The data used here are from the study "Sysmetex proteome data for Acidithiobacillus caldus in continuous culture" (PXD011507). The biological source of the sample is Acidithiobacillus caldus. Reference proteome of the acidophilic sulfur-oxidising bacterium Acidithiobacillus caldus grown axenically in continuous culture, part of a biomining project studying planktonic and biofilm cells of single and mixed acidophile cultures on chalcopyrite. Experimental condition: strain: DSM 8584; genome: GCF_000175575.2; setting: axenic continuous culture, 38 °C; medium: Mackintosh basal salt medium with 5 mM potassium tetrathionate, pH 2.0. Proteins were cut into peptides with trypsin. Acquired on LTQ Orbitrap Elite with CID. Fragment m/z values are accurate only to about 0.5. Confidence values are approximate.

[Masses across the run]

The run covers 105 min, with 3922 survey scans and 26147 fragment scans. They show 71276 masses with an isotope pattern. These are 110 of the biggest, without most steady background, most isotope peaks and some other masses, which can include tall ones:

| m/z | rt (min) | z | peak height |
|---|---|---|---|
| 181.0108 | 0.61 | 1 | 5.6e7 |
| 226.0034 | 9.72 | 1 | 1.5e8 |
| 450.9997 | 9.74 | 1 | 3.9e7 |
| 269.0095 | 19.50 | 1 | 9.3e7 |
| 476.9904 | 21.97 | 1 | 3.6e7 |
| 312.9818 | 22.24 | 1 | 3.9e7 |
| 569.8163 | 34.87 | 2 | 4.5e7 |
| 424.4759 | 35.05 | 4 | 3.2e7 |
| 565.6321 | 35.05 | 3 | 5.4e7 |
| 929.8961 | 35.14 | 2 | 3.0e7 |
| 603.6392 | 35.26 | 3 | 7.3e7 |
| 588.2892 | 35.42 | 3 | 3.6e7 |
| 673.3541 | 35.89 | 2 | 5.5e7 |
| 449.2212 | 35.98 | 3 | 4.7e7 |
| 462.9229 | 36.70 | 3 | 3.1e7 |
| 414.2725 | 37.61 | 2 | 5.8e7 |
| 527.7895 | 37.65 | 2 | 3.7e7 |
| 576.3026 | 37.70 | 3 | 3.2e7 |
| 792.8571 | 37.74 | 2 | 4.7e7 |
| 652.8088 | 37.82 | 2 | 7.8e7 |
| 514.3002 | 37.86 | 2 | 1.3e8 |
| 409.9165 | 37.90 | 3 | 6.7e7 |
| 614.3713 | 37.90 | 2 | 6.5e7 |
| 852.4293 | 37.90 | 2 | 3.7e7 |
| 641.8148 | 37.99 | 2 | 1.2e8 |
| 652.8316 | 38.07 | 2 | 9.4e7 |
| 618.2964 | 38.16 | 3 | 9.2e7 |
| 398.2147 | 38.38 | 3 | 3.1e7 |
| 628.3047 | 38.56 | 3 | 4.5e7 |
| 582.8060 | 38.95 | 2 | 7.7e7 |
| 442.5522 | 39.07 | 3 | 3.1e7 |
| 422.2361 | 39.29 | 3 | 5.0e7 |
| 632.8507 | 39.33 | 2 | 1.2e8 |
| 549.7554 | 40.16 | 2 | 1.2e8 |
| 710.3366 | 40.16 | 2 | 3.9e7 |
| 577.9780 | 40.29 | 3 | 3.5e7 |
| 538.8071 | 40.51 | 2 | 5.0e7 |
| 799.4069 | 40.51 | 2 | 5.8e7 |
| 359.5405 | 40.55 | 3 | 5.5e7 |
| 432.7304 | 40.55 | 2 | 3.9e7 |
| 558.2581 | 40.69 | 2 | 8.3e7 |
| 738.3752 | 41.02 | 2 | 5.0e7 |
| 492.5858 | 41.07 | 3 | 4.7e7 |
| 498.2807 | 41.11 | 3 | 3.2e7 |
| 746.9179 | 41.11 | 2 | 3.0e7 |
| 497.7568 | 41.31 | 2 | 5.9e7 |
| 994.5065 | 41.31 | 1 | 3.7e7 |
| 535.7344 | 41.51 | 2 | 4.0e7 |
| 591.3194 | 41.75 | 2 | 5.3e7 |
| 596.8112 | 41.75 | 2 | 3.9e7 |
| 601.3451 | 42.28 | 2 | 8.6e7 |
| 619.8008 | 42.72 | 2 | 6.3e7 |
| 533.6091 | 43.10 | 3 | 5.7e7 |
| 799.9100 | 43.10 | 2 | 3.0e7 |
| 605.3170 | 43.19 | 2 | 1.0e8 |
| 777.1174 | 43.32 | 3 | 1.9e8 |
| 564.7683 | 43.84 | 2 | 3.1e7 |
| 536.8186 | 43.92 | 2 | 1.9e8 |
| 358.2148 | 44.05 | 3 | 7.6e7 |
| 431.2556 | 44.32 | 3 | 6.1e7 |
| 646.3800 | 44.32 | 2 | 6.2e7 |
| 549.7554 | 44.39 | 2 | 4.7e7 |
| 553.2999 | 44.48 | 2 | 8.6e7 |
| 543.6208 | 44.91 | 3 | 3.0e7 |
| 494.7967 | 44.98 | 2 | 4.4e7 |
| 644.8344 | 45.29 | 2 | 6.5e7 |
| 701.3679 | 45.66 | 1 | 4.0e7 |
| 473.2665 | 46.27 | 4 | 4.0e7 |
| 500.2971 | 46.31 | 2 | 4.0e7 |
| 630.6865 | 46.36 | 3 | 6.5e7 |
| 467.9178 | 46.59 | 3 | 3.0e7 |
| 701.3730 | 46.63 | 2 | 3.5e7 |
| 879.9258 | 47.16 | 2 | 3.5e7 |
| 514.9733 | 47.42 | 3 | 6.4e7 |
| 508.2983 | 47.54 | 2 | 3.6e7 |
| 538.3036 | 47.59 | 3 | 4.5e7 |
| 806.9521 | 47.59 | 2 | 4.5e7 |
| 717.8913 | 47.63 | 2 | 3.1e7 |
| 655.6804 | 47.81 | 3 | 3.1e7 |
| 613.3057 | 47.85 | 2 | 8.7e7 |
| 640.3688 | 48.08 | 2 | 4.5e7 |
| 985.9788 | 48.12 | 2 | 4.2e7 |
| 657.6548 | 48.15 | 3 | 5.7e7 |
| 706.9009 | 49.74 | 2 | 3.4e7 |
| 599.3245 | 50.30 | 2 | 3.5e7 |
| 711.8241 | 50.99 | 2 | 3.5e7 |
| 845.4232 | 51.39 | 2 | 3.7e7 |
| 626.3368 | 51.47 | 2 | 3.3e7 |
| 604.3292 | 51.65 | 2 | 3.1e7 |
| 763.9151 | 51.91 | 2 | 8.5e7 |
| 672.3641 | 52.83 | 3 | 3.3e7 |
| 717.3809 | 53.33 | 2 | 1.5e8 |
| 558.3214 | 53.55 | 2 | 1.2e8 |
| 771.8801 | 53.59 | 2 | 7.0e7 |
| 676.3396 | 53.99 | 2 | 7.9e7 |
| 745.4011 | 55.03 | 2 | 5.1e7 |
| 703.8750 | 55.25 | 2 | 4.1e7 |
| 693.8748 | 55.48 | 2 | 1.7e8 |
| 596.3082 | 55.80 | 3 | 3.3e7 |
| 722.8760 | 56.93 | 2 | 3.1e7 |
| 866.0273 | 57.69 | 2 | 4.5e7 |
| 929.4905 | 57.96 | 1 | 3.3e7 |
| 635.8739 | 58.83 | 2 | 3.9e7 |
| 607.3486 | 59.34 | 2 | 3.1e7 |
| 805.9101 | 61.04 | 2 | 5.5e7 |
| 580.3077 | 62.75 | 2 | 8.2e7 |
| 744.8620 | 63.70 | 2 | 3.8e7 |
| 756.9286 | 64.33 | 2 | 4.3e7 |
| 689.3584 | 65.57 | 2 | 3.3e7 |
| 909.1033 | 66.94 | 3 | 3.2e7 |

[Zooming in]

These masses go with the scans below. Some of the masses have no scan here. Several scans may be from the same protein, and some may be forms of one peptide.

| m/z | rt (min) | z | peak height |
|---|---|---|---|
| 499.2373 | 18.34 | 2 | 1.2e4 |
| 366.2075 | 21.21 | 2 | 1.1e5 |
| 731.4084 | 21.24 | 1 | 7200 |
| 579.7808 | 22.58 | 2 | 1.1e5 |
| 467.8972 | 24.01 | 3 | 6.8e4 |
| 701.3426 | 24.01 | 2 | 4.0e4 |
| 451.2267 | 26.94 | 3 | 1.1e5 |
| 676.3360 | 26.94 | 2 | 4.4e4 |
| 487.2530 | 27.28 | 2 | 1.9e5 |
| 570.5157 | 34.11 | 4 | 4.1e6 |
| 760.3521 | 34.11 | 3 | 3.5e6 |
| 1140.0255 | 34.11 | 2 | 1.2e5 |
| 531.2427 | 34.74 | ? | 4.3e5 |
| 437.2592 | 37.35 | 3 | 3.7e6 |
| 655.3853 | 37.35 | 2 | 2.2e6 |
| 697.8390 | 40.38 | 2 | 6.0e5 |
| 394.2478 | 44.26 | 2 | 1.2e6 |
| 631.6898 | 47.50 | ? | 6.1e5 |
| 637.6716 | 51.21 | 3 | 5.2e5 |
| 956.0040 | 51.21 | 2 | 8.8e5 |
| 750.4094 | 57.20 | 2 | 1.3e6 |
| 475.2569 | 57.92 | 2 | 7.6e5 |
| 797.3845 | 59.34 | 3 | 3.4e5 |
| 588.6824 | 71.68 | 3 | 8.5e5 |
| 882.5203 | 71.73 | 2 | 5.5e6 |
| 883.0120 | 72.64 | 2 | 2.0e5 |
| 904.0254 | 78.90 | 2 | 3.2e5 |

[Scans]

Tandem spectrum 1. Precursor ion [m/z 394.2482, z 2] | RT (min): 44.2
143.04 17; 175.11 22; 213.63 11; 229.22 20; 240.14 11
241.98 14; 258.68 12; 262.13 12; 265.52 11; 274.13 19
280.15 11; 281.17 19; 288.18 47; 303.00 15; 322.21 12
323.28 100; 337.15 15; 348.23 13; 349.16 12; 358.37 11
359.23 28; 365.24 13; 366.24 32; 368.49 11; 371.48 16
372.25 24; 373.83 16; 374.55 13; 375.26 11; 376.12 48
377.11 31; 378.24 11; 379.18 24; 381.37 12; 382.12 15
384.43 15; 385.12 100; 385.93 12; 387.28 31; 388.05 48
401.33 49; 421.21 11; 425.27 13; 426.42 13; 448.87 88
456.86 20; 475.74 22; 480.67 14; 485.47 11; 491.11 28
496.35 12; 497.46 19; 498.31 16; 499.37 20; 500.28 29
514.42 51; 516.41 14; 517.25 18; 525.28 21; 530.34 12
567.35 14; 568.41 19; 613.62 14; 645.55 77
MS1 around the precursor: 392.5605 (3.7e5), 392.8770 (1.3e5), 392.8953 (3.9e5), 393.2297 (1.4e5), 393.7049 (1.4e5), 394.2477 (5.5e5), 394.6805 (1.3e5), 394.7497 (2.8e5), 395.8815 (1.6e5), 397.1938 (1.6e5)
Fragment ions:
175.11	y1+ +R
288.18	y2+ +I
401.33	y3+ +L
514.42	y4+ +L
645.55	y5+ +M
323.28	y5++
143.04	b2+ +AA
274.13	b3+ +M
387.28	b4+ +L
500.28	b5+ +L
385.12	p-H2O++
Putative peptide: AAMLLIR
Estimated confidence: firm

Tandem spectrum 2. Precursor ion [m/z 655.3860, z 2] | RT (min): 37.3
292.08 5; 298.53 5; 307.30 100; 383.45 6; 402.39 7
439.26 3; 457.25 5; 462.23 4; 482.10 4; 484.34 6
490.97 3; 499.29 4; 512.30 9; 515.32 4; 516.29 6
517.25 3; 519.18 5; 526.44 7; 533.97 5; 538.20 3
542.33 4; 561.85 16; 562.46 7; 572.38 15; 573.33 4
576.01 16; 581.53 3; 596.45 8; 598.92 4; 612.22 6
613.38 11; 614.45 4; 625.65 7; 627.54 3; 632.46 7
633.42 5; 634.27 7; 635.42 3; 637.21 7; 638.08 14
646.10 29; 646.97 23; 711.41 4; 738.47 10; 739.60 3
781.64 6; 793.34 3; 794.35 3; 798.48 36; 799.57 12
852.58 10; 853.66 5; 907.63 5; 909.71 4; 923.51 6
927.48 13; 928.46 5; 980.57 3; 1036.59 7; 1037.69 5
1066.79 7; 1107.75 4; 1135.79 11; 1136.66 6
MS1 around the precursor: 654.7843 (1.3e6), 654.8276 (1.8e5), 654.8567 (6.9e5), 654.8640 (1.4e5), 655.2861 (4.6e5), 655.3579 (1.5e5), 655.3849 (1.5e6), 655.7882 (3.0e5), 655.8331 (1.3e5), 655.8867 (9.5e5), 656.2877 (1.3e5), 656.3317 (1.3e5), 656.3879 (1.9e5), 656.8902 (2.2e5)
Fragment ions:
572.38	y5+
798.48	y7+ +PE
927.48	y8+ +E
542.33	y9++ +R
598.92	y10++ +L
383.45	b3+ +ILR
512.30	b4+ +E
738.47	b6+ +PE
852.58	b7+ +N
923.51	b8+ +A
1036.59	b9+ +L
1135.79	b10+ +V
484.34	a4+
573.33	y5+ iso1
739.60	b6+ iso1
799.57	y7+ iso1
853.66	b7+ iso1
928.46	y8+ iso1
1037.69	b9+ iso1
1136.66	b10+ iso1
Putative peptide: ILREPENALVR
Estimated confidence: firm

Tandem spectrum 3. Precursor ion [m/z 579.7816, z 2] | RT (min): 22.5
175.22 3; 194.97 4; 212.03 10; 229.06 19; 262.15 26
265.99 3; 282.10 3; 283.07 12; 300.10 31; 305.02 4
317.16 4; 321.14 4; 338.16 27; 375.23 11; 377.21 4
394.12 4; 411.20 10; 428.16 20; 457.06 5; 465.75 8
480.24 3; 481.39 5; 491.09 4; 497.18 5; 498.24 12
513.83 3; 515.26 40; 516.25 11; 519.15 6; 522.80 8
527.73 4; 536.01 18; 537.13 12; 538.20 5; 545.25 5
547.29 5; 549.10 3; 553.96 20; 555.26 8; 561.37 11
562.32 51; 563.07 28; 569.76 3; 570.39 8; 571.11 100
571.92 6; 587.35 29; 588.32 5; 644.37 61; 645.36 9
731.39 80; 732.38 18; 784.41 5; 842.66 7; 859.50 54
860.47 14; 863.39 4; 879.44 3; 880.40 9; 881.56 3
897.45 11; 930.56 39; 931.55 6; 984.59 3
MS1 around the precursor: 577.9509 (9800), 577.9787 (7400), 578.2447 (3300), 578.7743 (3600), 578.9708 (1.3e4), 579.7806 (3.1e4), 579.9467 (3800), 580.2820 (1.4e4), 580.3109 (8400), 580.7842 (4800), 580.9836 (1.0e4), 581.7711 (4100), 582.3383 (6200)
Fragment ions:
175.22	y1+ +R
262.15	y2+ +S
375.23	y3+ +I
587.35	y5+ +PD
644.37	y6+ +G
731.39	y7+ +S
859.50	y8+ +Q
930.56	y9+ +A
465.75	y9++
522.80	y10++ +N
229.06	b2+ +NN
300.10	b3+ +A
428.16	b4+ +Q
515.26	b5+ +S
784.41	b8+ +GPD
897.45	b9+ +I
984.59	b10+ +S
570.39	y5-NH3+
212.03	b2-NH3+
282.10	b3-H2O+
283.07	b3-NH3+
411.20	b4-NH3+
497.18	b5-H2O+
498.24	b5-NH3+
555.26	b6-NH3+
879.44	b9-H2O+
880.40	b9-NH3+
571.11	p-H2O++
516.25	b5+ iso1
588.32	y5+ iso1
645.36	y6+ iso1
732.38	y7+ iso1
860.47	y8+ iso1
881.56	b9-NH3+ iso1
931.55	y9+ iso1
Putative peptide: NNAQSGPDISR
Estimated confidence: firm

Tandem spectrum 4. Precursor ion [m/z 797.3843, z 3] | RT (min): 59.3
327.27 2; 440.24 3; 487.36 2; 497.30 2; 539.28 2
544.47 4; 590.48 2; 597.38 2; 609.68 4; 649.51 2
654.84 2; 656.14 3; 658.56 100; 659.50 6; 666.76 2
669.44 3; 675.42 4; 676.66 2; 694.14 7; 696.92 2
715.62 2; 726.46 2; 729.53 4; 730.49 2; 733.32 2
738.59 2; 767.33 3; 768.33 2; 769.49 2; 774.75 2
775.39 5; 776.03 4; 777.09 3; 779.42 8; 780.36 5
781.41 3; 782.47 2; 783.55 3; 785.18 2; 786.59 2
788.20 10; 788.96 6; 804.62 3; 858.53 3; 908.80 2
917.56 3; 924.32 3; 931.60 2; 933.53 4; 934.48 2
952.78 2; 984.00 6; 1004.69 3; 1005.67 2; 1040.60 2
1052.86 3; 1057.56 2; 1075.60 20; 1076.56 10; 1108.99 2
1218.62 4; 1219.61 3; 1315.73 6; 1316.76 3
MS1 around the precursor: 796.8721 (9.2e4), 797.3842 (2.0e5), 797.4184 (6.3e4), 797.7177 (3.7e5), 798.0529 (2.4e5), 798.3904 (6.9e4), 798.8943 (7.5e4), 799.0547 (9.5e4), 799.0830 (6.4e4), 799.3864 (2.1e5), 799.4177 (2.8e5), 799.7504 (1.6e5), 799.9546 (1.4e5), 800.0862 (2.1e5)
Fragment ions:
487.36	y4+
544.47	y5+ +G
675.42	y6+ +M
804.62	y7+ +E
933.53	y8+ +E
1218.62	y11+ +PGM
1315.73	y12+ +P
658.56	y12++
694.14	y13++ +A
597.38	b7+
726.46	b8+ +E
1004.69	b10+ +FM
1075.60	b11+ +A
729.53	b15++
858.53	b17++ +EE
327.27	b4-NH3+
1057.56	b11-H2O+
934.48	y8+ iso1
1005.67	b10+ iso1
1076.56	b11+ iso1
1219.61	y11+ iso1
1316.76	y12+ iso1
Putative peptide: ASKGPGVEFMAPPGMEEMGAQLR
Estimated confidence: firm

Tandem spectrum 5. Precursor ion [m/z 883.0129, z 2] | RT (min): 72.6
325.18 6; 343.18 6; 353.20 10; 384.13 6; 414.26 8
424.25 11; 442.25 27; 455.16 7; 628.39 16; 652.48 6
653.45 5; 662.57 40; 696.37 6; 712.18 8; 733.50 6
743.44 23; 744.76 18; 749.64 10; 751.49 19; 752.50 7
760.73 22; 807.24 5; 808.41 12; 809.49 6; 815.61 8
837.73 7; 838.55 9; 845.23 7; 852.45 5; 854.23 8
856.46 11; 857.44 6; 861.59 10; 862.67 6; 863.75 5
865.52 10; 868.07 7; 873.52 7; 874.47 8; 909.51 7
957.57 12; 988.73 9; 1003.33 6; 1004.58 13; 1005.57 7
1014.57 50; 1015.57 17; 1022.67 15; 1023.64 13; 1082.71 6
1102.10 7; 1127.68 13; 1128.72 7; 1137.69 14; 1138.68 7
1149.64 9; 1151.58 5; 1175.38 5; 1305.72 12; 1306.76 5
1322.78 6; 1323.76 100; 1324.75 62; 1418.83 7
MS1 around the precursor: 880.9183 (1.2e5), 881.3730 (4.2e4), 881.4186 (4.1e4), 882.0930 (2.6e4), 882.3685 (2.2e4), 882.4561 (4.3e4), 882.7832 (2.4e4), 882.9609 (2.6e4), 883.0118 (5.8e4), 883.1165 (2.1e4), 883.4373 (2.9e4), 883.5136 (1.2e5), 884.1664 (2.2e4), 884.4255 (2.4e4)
Fragment ions:
628.39	y6+
743.44	y7+ +D
856.46	y8+ +L
957.57	y9+ +T
1014.57	y10+ +G
1127.68	y11+ +L
1323.76	y13+ +PV
662.57	y13++
712.18	y14++ +V
343.18	b4+
442.25	b5+ +V
751.49	b8+ +PVL
808.41	b9+ +G
909.51	b10+ +T
1022.67	b11+ +L
1137.69	b12+ +D
1305.72	b14+ +PA
1418.83	b15+ +L
325.18	b4-H2O+
424.25	b5-H2O+
733.50	b8-H2O+
1004.58	b11-H2O+
414.26	a5+
838.55	y8-H2O+ or y17-H2O++
752.50	b8+ iso1
809.49	b9+ iso1
857.44	y8+ iso1
1005.57	b11-H2O+ iso1
1015.57	y10+ iso1
1023.64	b11+ iso1
1128.72	y11+ iso1
1138.68	b12+ iso1
1324.75	y13+ iso1
Putative peptide: AASLVPVLGTLDPALAQ[Deamidated]K
Estimated confidence: good

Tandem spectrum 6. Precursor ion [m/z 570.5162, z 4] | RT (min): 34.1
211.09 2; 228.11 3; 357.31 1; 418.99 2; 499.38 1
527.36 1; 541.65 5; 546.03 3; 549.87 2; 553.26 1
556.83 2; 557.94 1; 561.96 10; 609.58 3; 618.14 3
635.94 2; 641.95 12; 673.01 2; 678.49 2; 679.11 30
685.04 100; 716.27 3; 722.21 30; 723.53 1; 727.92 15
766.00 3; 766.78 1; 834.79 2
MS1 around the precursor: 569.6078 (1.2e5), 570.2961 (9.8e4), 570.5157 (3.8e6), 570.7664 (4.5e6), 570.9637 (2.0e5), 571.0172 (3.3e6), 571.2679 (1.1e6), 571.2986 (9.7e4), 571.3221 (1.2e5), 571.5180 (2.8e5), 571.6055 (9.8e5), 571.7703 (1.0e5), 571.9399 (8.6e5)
Fragment ions:
609.58	y10++
722.21	y12++ +PE
766.00	y13++ +S
556.83	y14+++ +H
618.14	y16+++ +LA
641.95	y17+++ +A
685.04	y18+++ +E
228.11	b2+ +VQ
679.11	y18-H2O+++ or y18-NH3+++
Putative peptide: VQEALAHSPEDRGYGSEDRY
Estimated confidence: good

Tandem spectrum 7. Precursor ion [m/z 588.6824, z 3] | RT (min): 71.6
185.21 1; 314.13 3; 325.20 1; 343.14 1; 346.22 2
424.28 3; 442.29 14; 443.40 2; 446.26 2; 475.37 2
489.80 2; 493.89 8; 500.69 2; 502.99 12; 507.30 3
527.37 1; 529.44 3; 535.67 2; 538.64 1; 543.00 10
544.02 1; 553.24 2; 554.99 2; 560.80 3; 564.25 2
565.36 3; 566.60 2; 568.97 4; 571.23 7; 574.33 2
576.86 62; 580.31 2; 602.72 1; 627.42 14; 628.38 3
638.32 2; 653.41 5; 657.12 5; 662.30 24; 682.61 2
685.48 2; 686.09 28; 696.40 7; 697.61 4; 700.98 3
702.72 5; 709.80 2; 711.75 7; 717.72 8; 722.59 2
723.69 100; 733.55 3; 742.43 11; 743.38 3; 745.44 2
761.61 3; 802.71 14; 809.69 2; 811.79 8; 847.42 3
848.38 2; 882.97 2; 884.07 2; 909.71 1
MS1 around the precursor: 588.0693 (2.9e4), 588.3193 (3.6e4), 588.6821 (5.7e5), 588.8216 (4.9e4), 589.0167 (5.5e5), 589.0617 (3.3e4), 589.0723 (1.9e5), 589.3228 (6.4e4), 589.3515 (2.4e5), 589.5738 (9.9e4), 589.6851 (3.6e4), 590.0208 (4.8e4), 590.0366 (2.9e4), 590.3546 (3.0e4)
Fragment ions:
346.22	y3+ +AQK
627.42	y6+ +PAL
742.43	y7+ +D
507.30	y10++ +GTL
662.30	y13++ +PVL
811.79	y16++ +SLV
442.29	b5+
638.32	b7+ +PV
809.69	b17++
802.71	y16-H2O++
424.28	b5-H2O+
733.55	b8-H2O+
502.99	b11-H2O++
443.40	b5+ iso1
628.38	y6+ iso1
743.38	y7+ iso1
Putative peptide: AASLVPVLGTLDPALAQK
Estimated confidence: firm

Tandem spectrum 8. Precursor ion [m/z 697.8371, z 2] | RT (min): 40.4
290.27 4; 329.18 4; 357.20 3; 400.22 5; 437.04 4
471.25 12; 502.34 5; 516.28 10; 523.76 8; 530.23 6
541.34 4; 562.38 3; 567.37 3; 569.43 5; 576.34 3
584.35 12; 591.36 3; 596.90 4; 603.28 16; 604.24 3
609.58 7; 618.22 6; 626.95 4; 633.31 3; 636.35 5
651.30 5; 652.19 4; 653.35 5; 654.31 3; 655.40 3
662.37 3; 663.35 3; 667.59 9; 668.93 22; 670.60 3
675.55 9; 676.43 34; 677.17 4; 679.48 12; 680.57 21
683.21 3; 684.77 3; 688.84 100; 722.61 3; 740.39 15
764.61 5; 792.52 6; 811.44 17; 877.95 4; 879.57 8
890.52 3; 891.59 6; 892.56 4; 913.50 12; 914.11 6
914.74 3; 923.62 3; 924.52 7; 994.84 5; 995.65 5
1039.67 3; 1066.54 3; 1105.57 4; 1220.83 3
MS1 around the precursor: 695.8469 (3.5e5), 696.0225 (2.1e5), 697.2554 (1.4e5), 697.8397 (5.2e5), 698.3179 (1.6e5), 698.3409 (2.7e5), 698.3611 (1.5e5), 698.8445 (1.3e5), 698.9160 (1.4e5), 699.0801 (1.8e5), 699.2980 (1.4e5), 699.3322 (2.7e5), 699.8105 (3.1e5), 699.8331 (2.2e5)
Fragment ions:
290.27	y2+ +DR
516.28	y4+ +PE
603.28	y5+ +S
740.39	y6+ +H
811.44	y7+ +A
924.52	y8+ +L
626.95	y11++ +QEA
400.22	b3+ +[Carbamyl]-VQE
471.25	b4+ +A
584.35	b5+ +L
655.40	b6+ +A
792.52	b7+ +H
879.57	b8+ +S
1105.57	b10+ +PE
567.37	b5-NH3+
688.84	p-H2O++
604.24	y5+ iso1
Putative peptide: [Carbamyl]-VQEALAHSPEDR
Estimated confidence: good

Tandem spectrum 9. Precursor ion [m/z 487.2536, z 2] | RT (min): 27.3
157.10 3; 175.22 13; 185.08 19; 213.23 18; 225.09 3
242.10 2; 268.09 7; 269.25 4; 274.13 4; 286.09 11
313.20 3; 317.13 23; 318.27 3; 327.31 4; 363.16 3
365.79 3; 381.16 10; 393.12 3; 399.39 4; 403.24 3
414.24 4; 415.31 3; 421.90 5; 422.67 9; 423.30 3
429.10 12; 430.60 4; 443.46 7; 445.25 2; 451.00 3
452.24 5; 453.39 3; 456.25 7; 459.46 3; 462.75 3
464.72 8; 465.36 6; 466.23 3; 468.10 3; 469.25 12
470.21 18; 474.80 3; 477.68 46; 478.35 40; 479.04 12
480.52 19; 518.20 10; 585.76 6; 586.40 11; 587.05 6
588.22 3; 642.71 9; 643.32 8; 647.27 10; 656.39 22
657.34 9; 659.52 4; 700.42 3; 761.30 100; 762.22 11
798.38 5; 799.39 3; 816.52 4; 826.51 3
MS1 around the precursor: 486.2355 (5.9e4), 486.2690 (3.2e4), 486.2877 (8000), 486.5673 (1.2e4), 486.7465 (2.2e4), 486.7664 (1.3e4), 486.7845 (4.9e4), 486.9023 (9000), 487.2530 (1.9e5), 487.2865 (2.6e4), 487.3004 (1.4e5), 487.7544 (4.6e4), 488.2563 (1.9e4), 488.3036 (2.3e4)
Fragment ions:
175.22	y1+ +R
274.13	y2+ +V
403.24	y3+ +E
518.20	y4+ +D
647.27	y5+ +E
761.30	y6+ +N
381.16	y6++
213.23	b2+ +LV
327.31	b3+ +N
456.25	b4+ +E
700.42	b6+ +DE
799.39	b7+ +V
157.10	y1-H2O+
185.08	a2+
478.35	p-H2O++
762.22	y6+ iso1
Putative peptide: LVNEDEVR
Estimated confidence: firm

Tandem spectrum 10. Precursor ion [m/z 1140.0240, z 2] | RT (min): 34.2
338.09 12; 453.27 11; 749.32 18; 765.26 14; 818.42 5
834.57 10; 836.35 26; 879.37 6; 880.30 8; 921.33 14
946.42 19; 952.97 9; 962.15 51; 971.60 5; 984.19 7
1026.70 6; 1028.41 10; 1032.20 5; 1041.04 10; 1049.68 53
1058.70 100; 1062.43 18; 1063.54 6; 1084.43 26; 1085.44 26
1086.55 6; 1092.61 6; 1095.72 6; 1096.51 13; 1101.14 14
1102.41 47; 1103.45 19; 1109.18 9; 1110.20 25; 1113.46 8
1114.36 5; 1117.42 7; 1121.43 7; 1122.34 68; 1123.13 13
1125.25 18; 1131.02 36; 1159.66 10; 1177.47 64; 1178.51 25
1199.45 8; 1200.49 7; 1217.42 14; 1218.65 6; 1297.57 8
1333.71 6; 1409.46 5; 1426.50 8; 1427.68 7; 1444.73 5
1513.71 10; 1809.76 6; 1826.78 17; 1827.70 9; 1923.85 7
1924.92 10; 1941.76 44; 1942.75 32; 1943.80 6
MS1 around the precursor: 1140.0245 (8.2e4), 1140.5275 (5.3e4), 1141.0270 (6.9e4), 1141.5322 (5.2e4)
Fragment ions:
338.09	y2+ +RY
453.27	y3+ +D
946.42	y8+
1102.41	y9+ +R
1217.42	y10+ +D
834.57	y14++
962.15	y17++ +ALA
749.32	b7+
836.35	b8+ +S
1062.43	b10+ +PE
1177.47	b11+ +D
1333.71	b12+ +R
1826.78	b17+
1941.76	b18+ +D
971.60	b18++
1049.68	b19++ +R
1084.43	y9-H2O+
1085.44	y9-NH3+
1199.45	y10-H2O+
1426.50	y12-NH3+
952.97	y17-H2O++
818.42	b8-H2O+
1809.76	b17-NH3+
1923.85	b18-H2O+
1131.02	p-H2O++
1063.54	b10+ iso1
1086.55	y9-NH3+ iso1
1103.45	y9+ iso1
1178.51	b11+ iso1
1427.68	y12-NH3+ iso1
1827.70	b17+ iso1
1942.75	b18+ iso1
Putative peptide: VQEALAHSPEDRGYGSEDRY
Estimated confidence: firm

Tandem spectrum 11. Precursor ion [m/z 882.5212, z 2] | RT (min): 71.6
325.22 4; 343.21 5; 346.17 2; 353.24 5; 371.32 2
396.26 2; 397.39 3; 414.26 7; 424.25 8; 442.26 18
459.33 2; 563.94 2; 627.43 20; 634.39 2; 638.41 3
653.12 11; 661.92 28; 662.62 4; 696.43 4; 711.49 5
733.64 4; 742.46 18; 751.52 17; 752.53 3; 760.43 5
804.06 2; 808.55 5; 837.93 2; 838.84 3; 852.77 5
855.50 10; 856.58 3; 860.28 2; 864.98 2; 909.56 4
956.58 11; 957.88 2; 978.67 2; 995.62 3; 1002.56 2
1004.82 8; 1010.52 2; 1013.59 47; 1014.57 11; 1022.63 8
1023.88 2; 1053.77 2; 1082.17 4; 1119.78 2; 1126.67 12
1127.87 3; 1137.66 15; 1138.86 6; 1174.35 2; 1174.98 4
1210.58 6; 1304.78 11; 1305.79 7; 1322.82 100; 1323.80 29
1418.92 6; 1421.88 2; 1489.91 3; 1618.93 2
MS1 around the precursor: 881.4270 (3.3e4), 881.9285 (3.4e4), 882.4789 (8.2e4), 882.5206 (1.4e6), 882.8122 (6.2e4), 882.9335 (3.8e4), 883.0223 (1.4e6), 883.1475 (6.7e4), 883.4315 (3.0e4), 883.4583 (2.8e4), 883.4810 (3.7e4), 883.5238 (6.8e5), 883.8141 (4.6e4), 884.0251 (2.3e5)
The same neutral mass as scan 7, at another charge and at about the same time. Recurring here: scan 7's b5+, b7+, y3+, y6+, y7+ and y13++.
Fragment ions:
346.17	y3+ +AQK
459.33	y4+ +L
627.43	y6+ +PA
742.46	y7+ +D
855.50	y8+ +L
956.58	y9+ +T
1013.59	y10+ +G
1126.67	y11+ +L
1322.82	y13+ +PV
661.92	y13++
1421.88	y14+ +V
711.49	y14++
343.21	b4+
442.26	b5+ +V
638.41	b7+ +PV
751.52	b8+ +L
808.55	b9+ +G
909.56	b10+ +T
1022.63	b11+ +L
1137.66	b12+ +D
1418.92	b15+ +PAL
1489.91	b16+ +A
995.62	y10-H2O+
1304.78	y13-H2O+
653.12	y13-H2O++
325.22	b4-H2O+
424.25	b5-H2O+
414.26	a5+
752.53	b8+ iso1
856.58	y8+ iso1
1014.57	y10+ iso1
1323.80	y13+ iso1
Putative peptide: AASLVPVLGTLDPALAQK
Estimated confidence: firm

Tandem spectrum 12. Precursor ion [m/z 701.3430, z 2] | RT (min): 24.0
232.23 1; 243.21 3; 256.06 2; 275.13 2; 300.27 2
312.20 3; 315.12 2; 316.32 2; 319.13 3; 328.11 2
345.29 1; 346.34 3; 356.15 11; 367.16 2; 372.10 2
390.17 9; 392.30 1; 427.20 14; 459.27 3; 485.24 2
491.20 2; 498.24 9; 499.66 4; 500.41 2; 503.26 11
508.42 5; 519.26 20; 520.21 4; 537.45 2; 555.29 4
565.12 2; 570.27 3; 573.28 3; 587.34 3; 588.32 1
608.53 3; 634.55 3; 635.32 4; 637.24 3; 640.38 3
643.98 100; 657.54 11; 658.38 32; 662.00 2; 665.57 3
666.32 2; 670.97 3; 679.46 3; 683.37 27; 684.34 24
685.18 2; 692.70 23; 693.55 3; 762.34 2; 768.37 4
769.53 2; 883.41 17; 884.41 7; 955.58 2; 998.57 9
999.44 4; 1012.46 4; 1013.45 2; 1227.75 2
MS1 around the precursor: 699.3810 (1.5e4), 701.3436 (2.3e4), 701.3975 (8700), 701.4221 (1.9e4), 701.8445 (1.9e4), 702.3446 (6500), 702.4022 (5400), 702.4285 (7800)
Fragment ions:
390.17	y3+ +NTR
519.26	y4+ +E
762.34	y6+ +QD
508.42	y8++ +PR
608.53	y10++ +SL
643.98	y11++ +A
640.38	b6+
768.37	b7+ +Q
883.41	b8+ +D
1012.46	b9+ +E
256.06	b3-H2O+
520.21	y4+ iso1
769.53	b7+ iso1
884.41	b8+ iso1
1013.45	b9+ iso1
Putative peptide: DASLPRQDENTR
Estimated confidence: firm

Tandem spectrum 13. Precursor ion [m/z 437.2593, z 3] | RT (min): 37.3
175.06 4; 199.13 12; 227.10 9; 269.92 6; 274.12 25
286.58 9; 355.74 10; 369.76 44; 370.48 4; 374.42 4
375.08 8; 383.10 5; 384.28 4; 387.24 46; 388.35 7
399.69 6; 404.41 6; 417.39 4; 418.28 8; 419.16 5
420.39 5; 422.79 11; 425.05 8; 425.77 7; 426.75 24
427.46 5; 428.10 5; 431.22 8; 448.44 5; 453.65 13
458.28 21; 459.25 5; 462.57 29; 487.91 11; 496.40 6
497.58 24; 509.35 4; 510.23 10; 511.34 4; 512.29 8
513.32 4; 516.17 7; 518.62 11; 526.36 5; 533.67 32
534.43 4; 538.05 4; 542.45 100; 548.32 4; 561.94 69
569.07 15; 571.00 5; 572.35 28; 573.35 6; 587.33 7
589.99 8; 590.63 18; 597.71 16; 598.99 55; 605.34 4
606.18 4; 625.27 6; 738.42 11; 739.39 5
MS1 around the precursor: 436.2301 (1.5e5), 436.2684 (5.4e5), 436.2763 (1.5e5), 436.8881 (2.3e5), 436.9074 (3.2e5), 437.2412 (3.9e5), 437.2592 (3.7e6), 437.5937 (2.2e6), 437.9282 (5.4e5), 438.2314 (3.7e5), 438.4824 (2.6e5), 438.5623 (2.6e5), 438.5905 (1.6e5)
Same neutral mass as scan 2, at another charge and at about the same time. Recurring here: that scan's b4+, b6+, y5+, y9++ and y10++.
Fragment ions:
175.06	y1+ +R
274.12	y2+ +V
387.24	y3+ +L
458.28	y4+ +A
572.35	y5+ +N
286.58	y5++
542.45	y9++
598.99	y10++ +L
227.10	b2+ +IL
512.29	b4+ +RE
738.42	b6+ +PE
369.76	b6++
426.75	b7++ +N
462.57	b8++ +A
518.62	b9++ +L
199.13	a2+
510.23	b9-NH3++ or b9-H2O++
388.35	y3+ iso1
459.25	y4+ iso1
573.35	y5+ iso1
739.39	b6+ iso1
Putative peptide: ILREPENALVR
Estimated confidence: firm

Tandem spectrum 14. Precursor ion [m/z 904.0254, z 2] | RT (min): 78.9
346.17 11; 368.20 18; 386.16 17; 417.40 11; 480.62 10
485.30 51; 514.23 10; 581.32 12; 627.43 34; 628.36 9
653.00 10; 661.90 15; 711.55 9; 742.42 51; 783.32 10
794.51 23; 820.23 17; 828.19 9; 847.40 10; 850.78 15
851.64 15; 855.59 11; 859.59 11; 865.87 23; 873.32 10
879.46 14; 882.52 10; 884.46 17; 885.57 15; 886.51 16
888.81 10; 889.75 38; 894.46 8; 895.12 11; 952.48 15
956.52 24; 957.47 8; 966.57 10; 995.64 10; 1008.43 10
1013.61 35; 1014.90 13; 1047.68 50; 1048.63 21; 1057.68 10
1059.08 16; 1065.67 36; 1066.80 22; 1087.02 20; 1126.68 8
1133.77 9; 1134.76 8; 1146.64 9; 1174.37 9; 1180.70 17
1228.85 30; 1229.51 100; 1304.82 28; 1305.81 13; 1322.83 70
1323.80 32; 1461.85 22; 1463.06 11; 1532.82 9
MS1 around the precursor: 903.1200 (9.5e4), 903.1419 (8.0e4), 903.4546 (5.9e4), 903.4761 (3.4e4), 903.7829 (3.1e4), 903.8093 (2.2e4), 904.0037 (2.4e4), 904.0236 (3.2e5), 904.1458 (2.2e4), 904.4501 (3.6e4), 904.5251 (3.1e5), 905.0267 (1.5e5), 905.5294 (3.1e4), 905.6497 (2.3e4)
Against scan 11, the neutral mass is about 43.01 Da heavier. Shared peaks include that scan's y7+, y8+, y9+, y10+, y11+, y13+, y13++ and y14++. Moved by the same mass: scan 11's b4+ to 386.16, b5+ to 485.30, b8+ to 794.51, b9+ to 851.64, b10+ to 952.48.
Fragment ions:
346.17	y3+ +AQK
627.43	y6+ +PAL
742.42	y7+ +D
855.59	y8+ +L
956.52	y9+ +T
1013.61	y10+ +G
1126.68	y11+ +L
1322.83	y13+ +PV
661.90	y13++
711.55	y14++ +V
386.16	b4+
485.30	b5+ +V
794.51	b8+ +PVL
851.64	b9+ +G
952.48	b10+ +T
1065.67	b11+ +L
1180.70	b12+ +D
1461.85	b15+ +PAL
1532.82	b16+ +A
1304.82	y13-H2O+
368.20	b4-H2O+
1047.68	b11-H2O+
895.12	p-H2O++
628.36	y6+ iso1
957.47	y9+ iso1
1048.63	b11-H2O+ iso1
1066.80	b11+ iso1
1323.80	y13+ iso1
Putative peptide: [Carbamyl]-AASLVPVLGTLDPALAQK
Estimated confidence: good

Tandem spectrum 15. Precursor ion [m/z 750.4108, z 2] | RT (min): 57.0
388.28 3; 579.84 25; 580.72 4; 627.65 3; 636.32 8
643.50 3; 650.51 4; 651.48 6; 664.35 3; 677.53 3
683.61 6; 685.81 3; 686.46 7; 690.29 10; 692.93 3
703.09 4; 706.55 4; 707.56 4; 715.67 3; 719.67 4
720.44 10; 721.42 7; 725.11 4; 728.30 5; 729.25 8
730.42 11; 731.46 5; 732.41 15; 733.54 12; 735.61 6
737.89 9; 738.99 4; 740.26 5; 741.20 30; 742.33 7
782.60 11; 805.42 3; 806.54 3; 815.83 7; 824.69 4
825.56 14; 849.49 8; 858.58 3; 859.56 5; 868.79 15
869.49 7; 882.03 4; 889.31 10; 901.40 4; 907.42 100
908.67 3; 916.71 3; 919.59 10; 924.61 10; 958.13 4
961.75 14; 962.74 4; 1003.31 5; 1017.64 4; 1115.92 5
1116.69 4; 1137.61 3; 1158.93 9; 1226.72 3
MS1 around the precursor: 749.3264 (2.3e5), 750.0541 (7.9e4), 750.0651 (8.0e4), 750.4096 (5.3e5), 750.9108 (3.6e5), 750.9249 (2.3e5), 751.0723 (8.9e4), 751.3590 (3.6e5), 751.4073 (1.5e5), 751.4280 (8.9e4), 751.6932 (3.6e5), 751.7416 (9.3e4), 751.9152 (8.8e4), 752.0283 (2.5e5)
Fragment ions:
720.44	y7+
849.49	y8+ +E
1158.93	y11+ +PLV
579.84	y11++
651.48	b6+
924.61	b9+ +EGS
1137.61	b11+ +NV
Putative peptide: DLLPLVEGSNVSTR
Estimated confidence: firm

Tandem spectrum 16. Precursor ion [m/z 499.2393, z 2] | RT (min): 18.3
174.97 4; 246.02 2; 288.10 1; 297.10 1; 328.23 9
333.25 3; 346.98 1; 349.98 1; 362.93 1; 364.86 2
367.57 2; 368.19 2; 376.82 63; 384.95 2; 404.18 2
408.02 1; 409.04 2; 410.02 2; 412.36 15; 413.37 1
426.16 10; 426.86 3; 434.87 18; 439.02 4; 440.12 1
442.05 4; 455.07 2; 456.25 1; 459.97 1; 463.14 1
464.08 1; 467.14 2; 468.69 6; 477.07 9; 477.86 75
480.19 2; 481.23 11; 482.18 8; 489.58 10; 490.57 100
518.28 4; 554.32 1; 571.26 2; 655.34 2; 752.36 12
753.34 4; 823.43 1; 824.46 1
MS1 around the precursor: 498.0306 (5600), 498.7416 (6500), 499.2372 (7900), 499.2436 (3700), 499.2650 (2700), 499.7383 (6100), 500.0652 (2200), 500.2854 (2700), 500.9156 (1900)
Fragment ions:
518.28	y4+
655.34	y5+ +H
328.23	y5++
752.36	y6+ +P
376.82	y6++
246.02	b2+ +[Carbamyl]-MA
480.19	b4+ +PH
412.36	y7++ or b7++
490.57	p-H2O++
753.34	y6+ iso1
Putative peptide: [Carbamyl]-MAPHNTQR
Estimated confidence: fair

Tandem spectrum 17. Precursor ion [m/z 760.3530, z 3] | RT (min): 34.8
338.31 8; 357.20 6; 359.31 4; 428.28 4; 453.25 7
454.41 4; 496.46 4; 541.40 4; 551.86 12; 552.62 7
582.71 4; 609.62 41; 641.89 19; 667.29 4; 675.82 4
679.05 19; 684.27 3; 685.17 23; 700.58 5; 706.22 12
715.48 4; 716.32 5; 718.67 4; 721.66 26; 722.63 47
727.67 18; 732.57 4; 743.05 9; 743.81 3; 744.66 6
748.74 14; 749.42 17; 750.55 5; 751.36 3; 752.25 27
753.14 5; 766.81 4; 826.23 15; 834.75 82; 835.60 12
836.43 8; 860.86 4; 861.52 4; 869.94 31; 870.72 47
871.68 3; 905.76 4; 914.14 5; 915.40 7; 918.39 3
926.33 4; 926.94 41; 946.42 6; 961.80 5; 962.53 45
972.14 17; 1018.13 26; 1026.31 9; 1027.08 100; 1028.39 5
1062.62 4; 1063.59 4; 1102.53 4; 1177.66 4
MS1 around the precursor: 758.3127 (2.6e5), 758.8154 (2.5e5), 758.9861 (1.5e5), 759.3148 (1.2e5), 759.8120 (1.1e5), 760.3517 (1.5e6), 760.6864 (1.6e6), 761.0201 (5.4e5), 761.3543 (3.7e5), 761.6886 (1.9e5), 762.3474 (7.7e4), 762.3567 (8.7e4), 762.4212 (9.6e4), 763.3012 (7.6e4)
The same neutral mass as scan 10, at another charge. Recurring here: scan 10's b7+, b10+, b11+, y2+, y3+, y8+, y9+ and y14++.
Fragment ions:
338.31	y2+ +RY
453.25	y3+ +D
946.42	y8+
1102.53	y9+ +R
551.86	y9++
722.63	y12++ +PED
834.75	y14++ +HS
869.94	y15++ +A
926.33	y16++ +L
641.89	y17+++ +A
1026.31	y18++ +E
727.67	y19+++ +Q
357.20	b3+ +VQE
428.28	b4+ +A
541.40	b5+ +L
749.42	b7+ +AH
1062.62	b10+ +SPE
1177.66	b11+ +D
667.29	b12++ +R
914.14	b17++
609.62	y10++ or b17+++
750.55	b7+ iso1
Putative peptide: VQEALAHSPEDRGYGSEDRY
Estimated confidence: firm

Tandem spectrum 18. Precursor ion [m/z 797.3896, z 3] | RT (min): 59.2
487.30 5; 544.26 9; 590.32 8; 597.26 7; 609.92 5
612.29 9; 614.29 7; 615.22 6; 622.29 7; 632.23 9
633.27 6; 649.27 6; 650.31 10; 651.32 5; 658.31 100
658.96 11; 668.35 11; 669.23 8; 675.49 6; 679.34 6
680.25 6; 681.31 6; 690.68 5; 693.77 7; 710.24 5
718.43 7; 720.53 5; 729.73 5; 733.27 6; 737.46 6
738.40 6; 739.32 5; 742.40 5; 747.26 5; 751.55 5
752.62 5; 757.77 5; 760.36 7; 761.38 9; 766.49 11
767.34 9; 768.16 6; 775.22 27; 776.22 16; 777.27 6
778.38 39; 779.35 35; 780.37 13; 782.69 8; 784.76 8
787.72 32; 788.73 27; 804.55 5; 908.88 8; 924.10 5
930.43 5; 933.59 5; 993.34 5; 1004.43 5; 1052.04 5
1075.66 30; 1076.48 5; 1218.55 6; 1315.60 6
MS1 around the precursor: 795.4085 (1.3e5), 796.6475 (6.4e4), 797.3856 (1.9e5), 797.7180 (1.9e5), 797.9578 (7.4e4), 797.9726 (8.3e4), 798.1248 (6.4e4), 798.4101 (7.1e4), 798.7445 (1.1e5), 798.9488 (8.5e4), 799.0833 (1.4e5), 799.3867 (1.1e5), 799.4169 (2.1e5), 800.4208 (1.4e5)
The same precursor as scan 4 and at about the same time. Shared peaks include that scan's y4+, y5+, y6+, y7+, y8+, y11+, y12+ and y12++.
Fragment ions:
487.30	y4+
544.26	y5+ +G
675.49	y6+ +M
804.55	y7+ +E
933.59	y8+ +E
1218.55	y11+ +PGM
609.92	y11++
1315.60	y12+ +P
658.31	y12++
597.26	b7+
1004.43	b10+ +EFM
1075.66	b11+ +A
924.10	b18++
1052.04	b21++ +GAQ
1076.48	b11+ iso1
Putative peptide: ASKGPGVEFMAPPGMEEMGAQLR
Estimated confidence: good

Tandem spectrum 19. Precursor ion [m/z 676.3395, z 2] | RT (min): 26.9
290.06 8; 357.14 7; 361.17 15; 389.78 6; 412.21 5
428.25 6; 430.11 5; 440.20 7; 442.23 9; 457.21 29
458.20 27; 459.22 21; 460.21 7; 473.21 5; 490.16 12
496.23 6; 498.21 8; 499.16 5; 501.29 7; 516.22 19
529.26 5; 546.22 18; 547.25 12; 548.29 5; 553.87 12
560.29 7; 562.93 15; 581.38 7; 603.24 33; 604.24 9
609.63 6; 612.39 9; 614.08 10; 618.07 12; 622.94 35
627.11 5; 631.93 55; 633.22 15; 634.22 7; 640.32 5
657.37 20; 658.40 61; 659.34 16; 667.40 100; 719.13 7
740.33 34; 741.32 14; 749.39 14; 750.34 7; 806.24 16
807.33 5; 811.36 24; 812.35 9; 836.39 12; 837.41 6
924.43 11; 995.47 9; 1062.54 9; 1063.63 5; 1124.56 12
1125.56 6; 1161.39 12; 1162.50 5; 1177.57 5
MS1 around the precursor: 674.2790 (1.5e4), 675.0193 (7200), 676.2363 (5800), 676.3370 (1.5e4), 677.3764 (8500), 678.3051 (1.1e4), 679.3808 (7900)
Against scan 8, the neutral mass is about 43.00 Da lighter. The peaks in common include that scan's y2+, y4+, y5+, y6+, y7+ and y8+. Moved by the same mass: that scan's b3+ to 357.14, b4+ to 428.25, b6+ to 612.39, b7+ to 749.39, b8+ to 836.39.
Fragment ions:
290.06	y2+ +DR
516.22	y4+ +PE
603.24	y5+ +S
740.33	y6+ +H
811.36	y7+ +A
924.43	y8+ +L
995.47	y9+ +A
1124.56	y10+ +E
562.93	y10++
357.14	b3+ +VQE
428.25	b4+ +A
612.39	b6+ +LA
749.39	b7+ +H
836.39	b8+ +S
1062.54	b10+ +PE
1177.57	b11+ +D
553.87	y10-H2O++
498.21	y4-H2O+ or y9++
667.40	p-H2O++
604.24	y5+ iso1
741.32	y6+ iso1
750.34	b7+ iso1
812.35	y7+ iso1
837.41	b8+ iso1
1063.63	b10+ iso1
1125.56	y10+ iso1
Putative peptide: VQEALAHSPEDR
Estimated confidence: firm

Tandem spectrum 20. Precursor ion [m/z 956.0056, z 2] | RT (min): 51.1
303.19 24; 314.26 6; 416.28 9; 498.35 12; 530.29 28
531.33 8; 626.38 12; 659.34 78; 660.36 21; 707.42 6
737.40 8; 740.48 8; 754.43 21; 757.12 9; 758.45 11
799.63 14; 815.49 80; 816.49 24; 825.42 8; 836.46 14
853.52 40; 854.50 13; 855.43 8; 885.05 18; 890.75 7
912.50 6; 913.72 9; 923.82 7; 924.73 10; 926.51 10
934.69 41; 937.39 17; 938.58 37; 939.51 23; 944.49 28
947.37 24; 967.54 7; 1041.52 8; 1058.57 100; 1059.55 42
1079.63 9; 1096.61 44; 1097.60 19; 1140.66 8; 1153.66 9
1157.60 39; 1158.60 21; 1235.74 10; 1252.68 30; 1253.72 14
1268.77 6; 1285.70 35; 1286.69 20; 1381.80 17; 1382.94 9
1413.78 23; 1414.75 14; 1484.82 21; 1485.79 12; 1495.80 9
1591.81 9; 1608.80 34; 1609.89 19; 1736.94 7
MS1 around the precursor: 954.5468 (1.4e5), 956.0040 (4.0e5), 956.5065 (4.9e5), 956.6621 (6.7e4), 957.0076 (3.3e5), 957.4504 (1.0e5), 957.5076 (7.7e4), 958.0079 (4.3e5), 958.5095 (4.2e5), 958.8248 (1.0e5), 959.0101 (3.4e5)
Fragment ions:
303.19	y3+ +GAR
416.28	y4+ +I
530.29	y5+ +N
659.34	y6+ +E
758.45	y7+ +V
815.49	y8+ +G
944.49	y9+ +E
1058.57	y10+ +N
1157.60	y11+ +V
1285.70	y12+ +Q
1413.78	y13+ +Q
707.42	y13++
1484.82	y14+ +A
799.63	y15++ +I
314.26	b3+ +IAE
498.35	b5+ +IA
626.38	b6+ +Q
754.43	b7+ +Q
853.52	b8+ +V
967.54	b9+ +N
1096.61	b10+ +E
1153.66	b11+ +G
1252.68	b12+ +V
1381.80	b13+ +E
1495.80	b14+ +N
1608.80	b15+ +I
1736.94	b17+ +GA
740.48	y7-H2O+
926.51	y9-H2O+
1041.52	y10-NH3+
1140.66	y11-NH3+
1268.77	y12-NH3+
737.40	b7-NH3+
836.46	b8-NH3+
1079.63	b10-NH3+
1235.74	b12-NH3+
1591.81	b15-NH3+
825.42	a8+
531.33	y5+ iso1
660.36	y6+ iso1
816.49	y8+ iso1
854.50	b8+ iso1
1059.55	y10+ iso1
1097.60	b10+ iso1
1158.60	y11+ iso1
1253.72	b12+ iso1
1286.69	y12+ iso1
1382.94	b13+ iso1
1414.75	y13+ iso1
1485.79	y14+ iso1
1609.89	b15+ iso1
Putative peptide: IAEIAQQVNEGVENIGAR
Estimated confidence: firm

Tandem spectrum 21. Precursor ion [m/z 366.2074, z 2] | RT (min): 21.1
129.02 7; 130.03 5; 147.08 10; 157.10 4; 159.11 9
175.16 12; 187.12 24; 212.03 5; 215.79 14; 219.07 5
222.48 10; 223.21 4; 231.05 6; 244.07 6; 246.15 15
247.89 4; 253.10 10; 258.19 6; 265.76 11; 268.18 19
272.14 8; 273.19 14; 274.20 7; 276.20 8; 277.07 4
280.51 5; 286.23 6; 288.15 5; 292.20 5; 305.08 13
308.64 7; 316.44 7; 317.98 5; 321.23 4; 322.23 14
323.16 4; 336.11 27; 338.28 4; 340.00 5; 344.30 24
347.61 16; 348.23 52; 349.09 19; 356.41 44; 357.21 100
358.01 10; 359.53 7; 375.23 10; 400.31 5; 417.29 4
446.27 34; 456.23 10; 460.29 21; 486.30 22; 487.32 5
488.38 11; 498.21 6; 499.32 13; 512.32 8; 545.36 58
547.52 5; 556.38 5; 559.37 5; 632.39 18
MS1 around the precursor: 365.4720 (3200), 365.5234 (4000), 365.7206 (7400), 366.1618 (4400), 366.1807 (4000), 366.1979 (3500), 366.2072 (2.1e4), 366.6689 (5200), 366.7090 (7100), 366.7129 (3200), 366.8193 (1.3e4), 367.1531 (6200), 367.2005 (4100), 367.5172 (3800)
Fragment ions:
175.16	y1+ +R
246.15	y2+ +A
375.23	y3+ +E
446.27	y4+ +A
545.36	y5+ +V
273.19	y5++
632.39	y6+ +S
187.12	b2+ +VS
286.23	b3+ +V
486.30	b5+ +AE
157.10	y1-H2O+
268.18	b3-H2O+
159.11	a2+
258.19	a3+
487.32	b5+ iso1
Putative peptide: VSVAEAR
Estimated confidence: firm

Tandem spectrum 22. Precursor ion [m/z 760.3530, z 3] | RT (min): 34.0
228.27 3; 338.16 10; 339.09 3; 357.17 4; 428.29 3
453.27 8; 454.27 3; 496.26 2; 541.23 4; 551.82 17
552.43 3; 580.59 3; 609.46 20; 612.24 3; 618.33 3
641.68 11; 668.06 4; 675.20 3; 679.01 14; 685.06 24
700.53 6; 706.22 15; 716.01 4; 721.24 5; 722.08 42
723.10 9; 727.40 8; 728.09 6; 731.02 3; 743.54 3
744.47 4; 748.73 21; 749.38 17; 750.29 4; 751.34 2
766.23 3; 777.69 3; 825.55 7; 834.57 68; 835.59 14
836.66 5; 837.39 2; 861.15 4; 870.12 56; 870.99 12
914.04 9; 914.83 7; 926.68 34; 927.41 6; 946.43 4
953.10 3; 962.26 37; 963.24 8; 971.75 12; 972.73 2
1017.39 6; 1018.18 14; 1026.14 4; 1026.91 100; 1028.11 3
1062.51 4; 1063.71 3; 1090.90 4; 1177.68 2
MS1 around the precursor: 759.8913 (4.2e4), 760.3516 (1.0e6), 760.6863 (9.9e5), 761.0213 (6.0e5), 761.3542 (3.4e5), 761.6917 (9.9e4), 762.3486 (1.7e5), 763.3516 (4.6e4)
Same precursor as scan 17. The peaks in common include that scan's y3+, y8+, y9++, y14++, y15++, y16++, y17+++ and y19+++.
Fragment ions:
338.16	y2+ +RY
453.27	y3+ +D
946.43	y8+
551.82	y9++ +R
609.46	y10++ +D
722.08	y12++ +PE
834.57	y14++ +HS
870.12	y15++ +A
926.68	y16++ +L
962.26	y17++ +A
641.68	y17+++
1026.91	y18++ +E
685.06	y18+++
727.40	y19+++ +Q
228.27	b2+ +VQ
357.17	b3+ +E
428.29	b4+ +A
541.23	b5+ +L
612.24	b6+ +A
749.38	b7+ +H
1062.51	b10+ +SPE
1177.68	b11+ +D
914.04	b17++
971.75	b18++ +D
454.27	y3+ iso1
750.29	b7+ iso1
1063.71	b10+ iso1
Putative peptide: VQEALAHSPEDRGYGSEDRY
Estimated confidence: firm

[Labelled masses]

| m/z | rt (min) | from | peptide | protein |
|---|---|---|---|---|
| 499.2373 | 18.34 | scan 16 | [Carbamyl]-MAPHNTQR (uncertain) | hslU, if the peptide is right |
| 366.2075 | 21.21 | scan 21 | VSVAEAR | hslU |
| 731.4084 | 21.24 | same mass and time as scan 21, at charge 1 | VSVAEAR | hslU |
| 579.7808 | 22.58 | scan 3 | NNAQSGPDISR | hslU |
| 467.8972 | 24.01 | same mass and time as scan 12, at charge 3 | DASLPRQDENTR | hslU |
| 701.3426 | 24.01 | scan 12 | DASLPRQDENTR | hslU |
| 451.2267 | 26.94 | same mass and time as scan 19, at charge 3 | VQEALAHSPEDR | Uncharacterized protein (A0A1E7YKJ9) |
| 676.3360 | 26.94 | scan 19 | VQEALAHSPEDR | Uncharacterized protein (A0A1E7YKJ9) |
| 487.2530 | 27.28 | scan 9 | LVNEDEVR | hslU |
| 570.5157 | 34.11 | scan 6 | VQEALAHSPEDRGYGSEDRY | Uncharacterized protein (A0A1E7YKJ9) |
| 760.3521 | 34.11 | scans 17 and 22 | VQEALAHSPEDRGYGSEDRY | Uncharacterized protein (A0A1E7YKJ9) |
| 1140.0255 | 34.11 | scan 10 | VQEALAHSPEDRGYGSEDRY | Uncharacterized protein (A0A1E7YKJ9) |
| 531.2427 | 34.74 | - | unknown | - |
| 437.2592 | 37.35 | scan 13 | ILREPENALVR | hslU |
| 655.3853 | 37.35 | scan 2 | ILREPENALVR | hslU |
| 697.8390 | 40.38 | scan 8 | [Carbamyl]-VQEALAHSPEDR | Uncharacterized protein (A0A1E7YKJ9) |
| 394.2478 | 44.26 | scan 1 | AAMLLIR | Uncharacterized protein (A0A1E7YKJ9) |
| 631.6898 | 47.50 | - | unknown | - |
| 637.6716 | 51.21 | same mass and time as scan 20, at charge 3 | IAEIAQQVNEGVENIGAR | hslU |
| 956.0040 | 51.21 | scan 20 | IAEIAQQVNEGVENIGAR | hslU |
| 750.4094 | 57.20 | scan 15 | DLLPLVEGSNVSTR | hslU |
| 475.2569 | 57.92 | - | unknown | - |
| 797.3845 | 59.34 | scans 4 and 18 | ASKGPGVEFMAPPGMEEMGAQLR | hslU |
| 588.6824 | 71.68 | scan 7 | AASLVPVLGTLDPALAQK | Uncharacterized protein (A0A1E7YKJ9) |
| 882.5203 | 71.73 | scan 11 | AASLVPVLGTLDPALAQK | Uncharacterized protein (A0A1E7YKJ9) |
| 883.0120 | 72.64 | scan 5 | AASLVPVLGTLDPALAQ[Deamidated]K | Uncharacterized protein (A0A1E7YKJ9) |
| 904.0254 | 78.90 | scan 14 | [Carbamyl]-AASLVPVLGTLDPALAQK | Uncharacterized protein (A0A1E7YKJ9) |

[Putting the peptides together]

- Scans 1, 5, 6, 7, 8, 10, 11, 14, 17, 19 and 22: 4 peptides of Uncharacterized protein (BAE27_11745, A0A1E7YKJ9). These scans cover residues 243-249 and 256-293 of its 293 residues.
- Scans 2, 3, 4, 9, 12, 13, 15, 18, 20 and 21: 8 peptides of ATP-dependent protease ATPase subunit HslU (hslU, A0A1E7YJI6). These scans cover residues 141-152, 175-197, 213-219, 230-237, 262-272, 278-291, 341-351 and 374-391 of its 441 residues. Scan 16 may belong here too.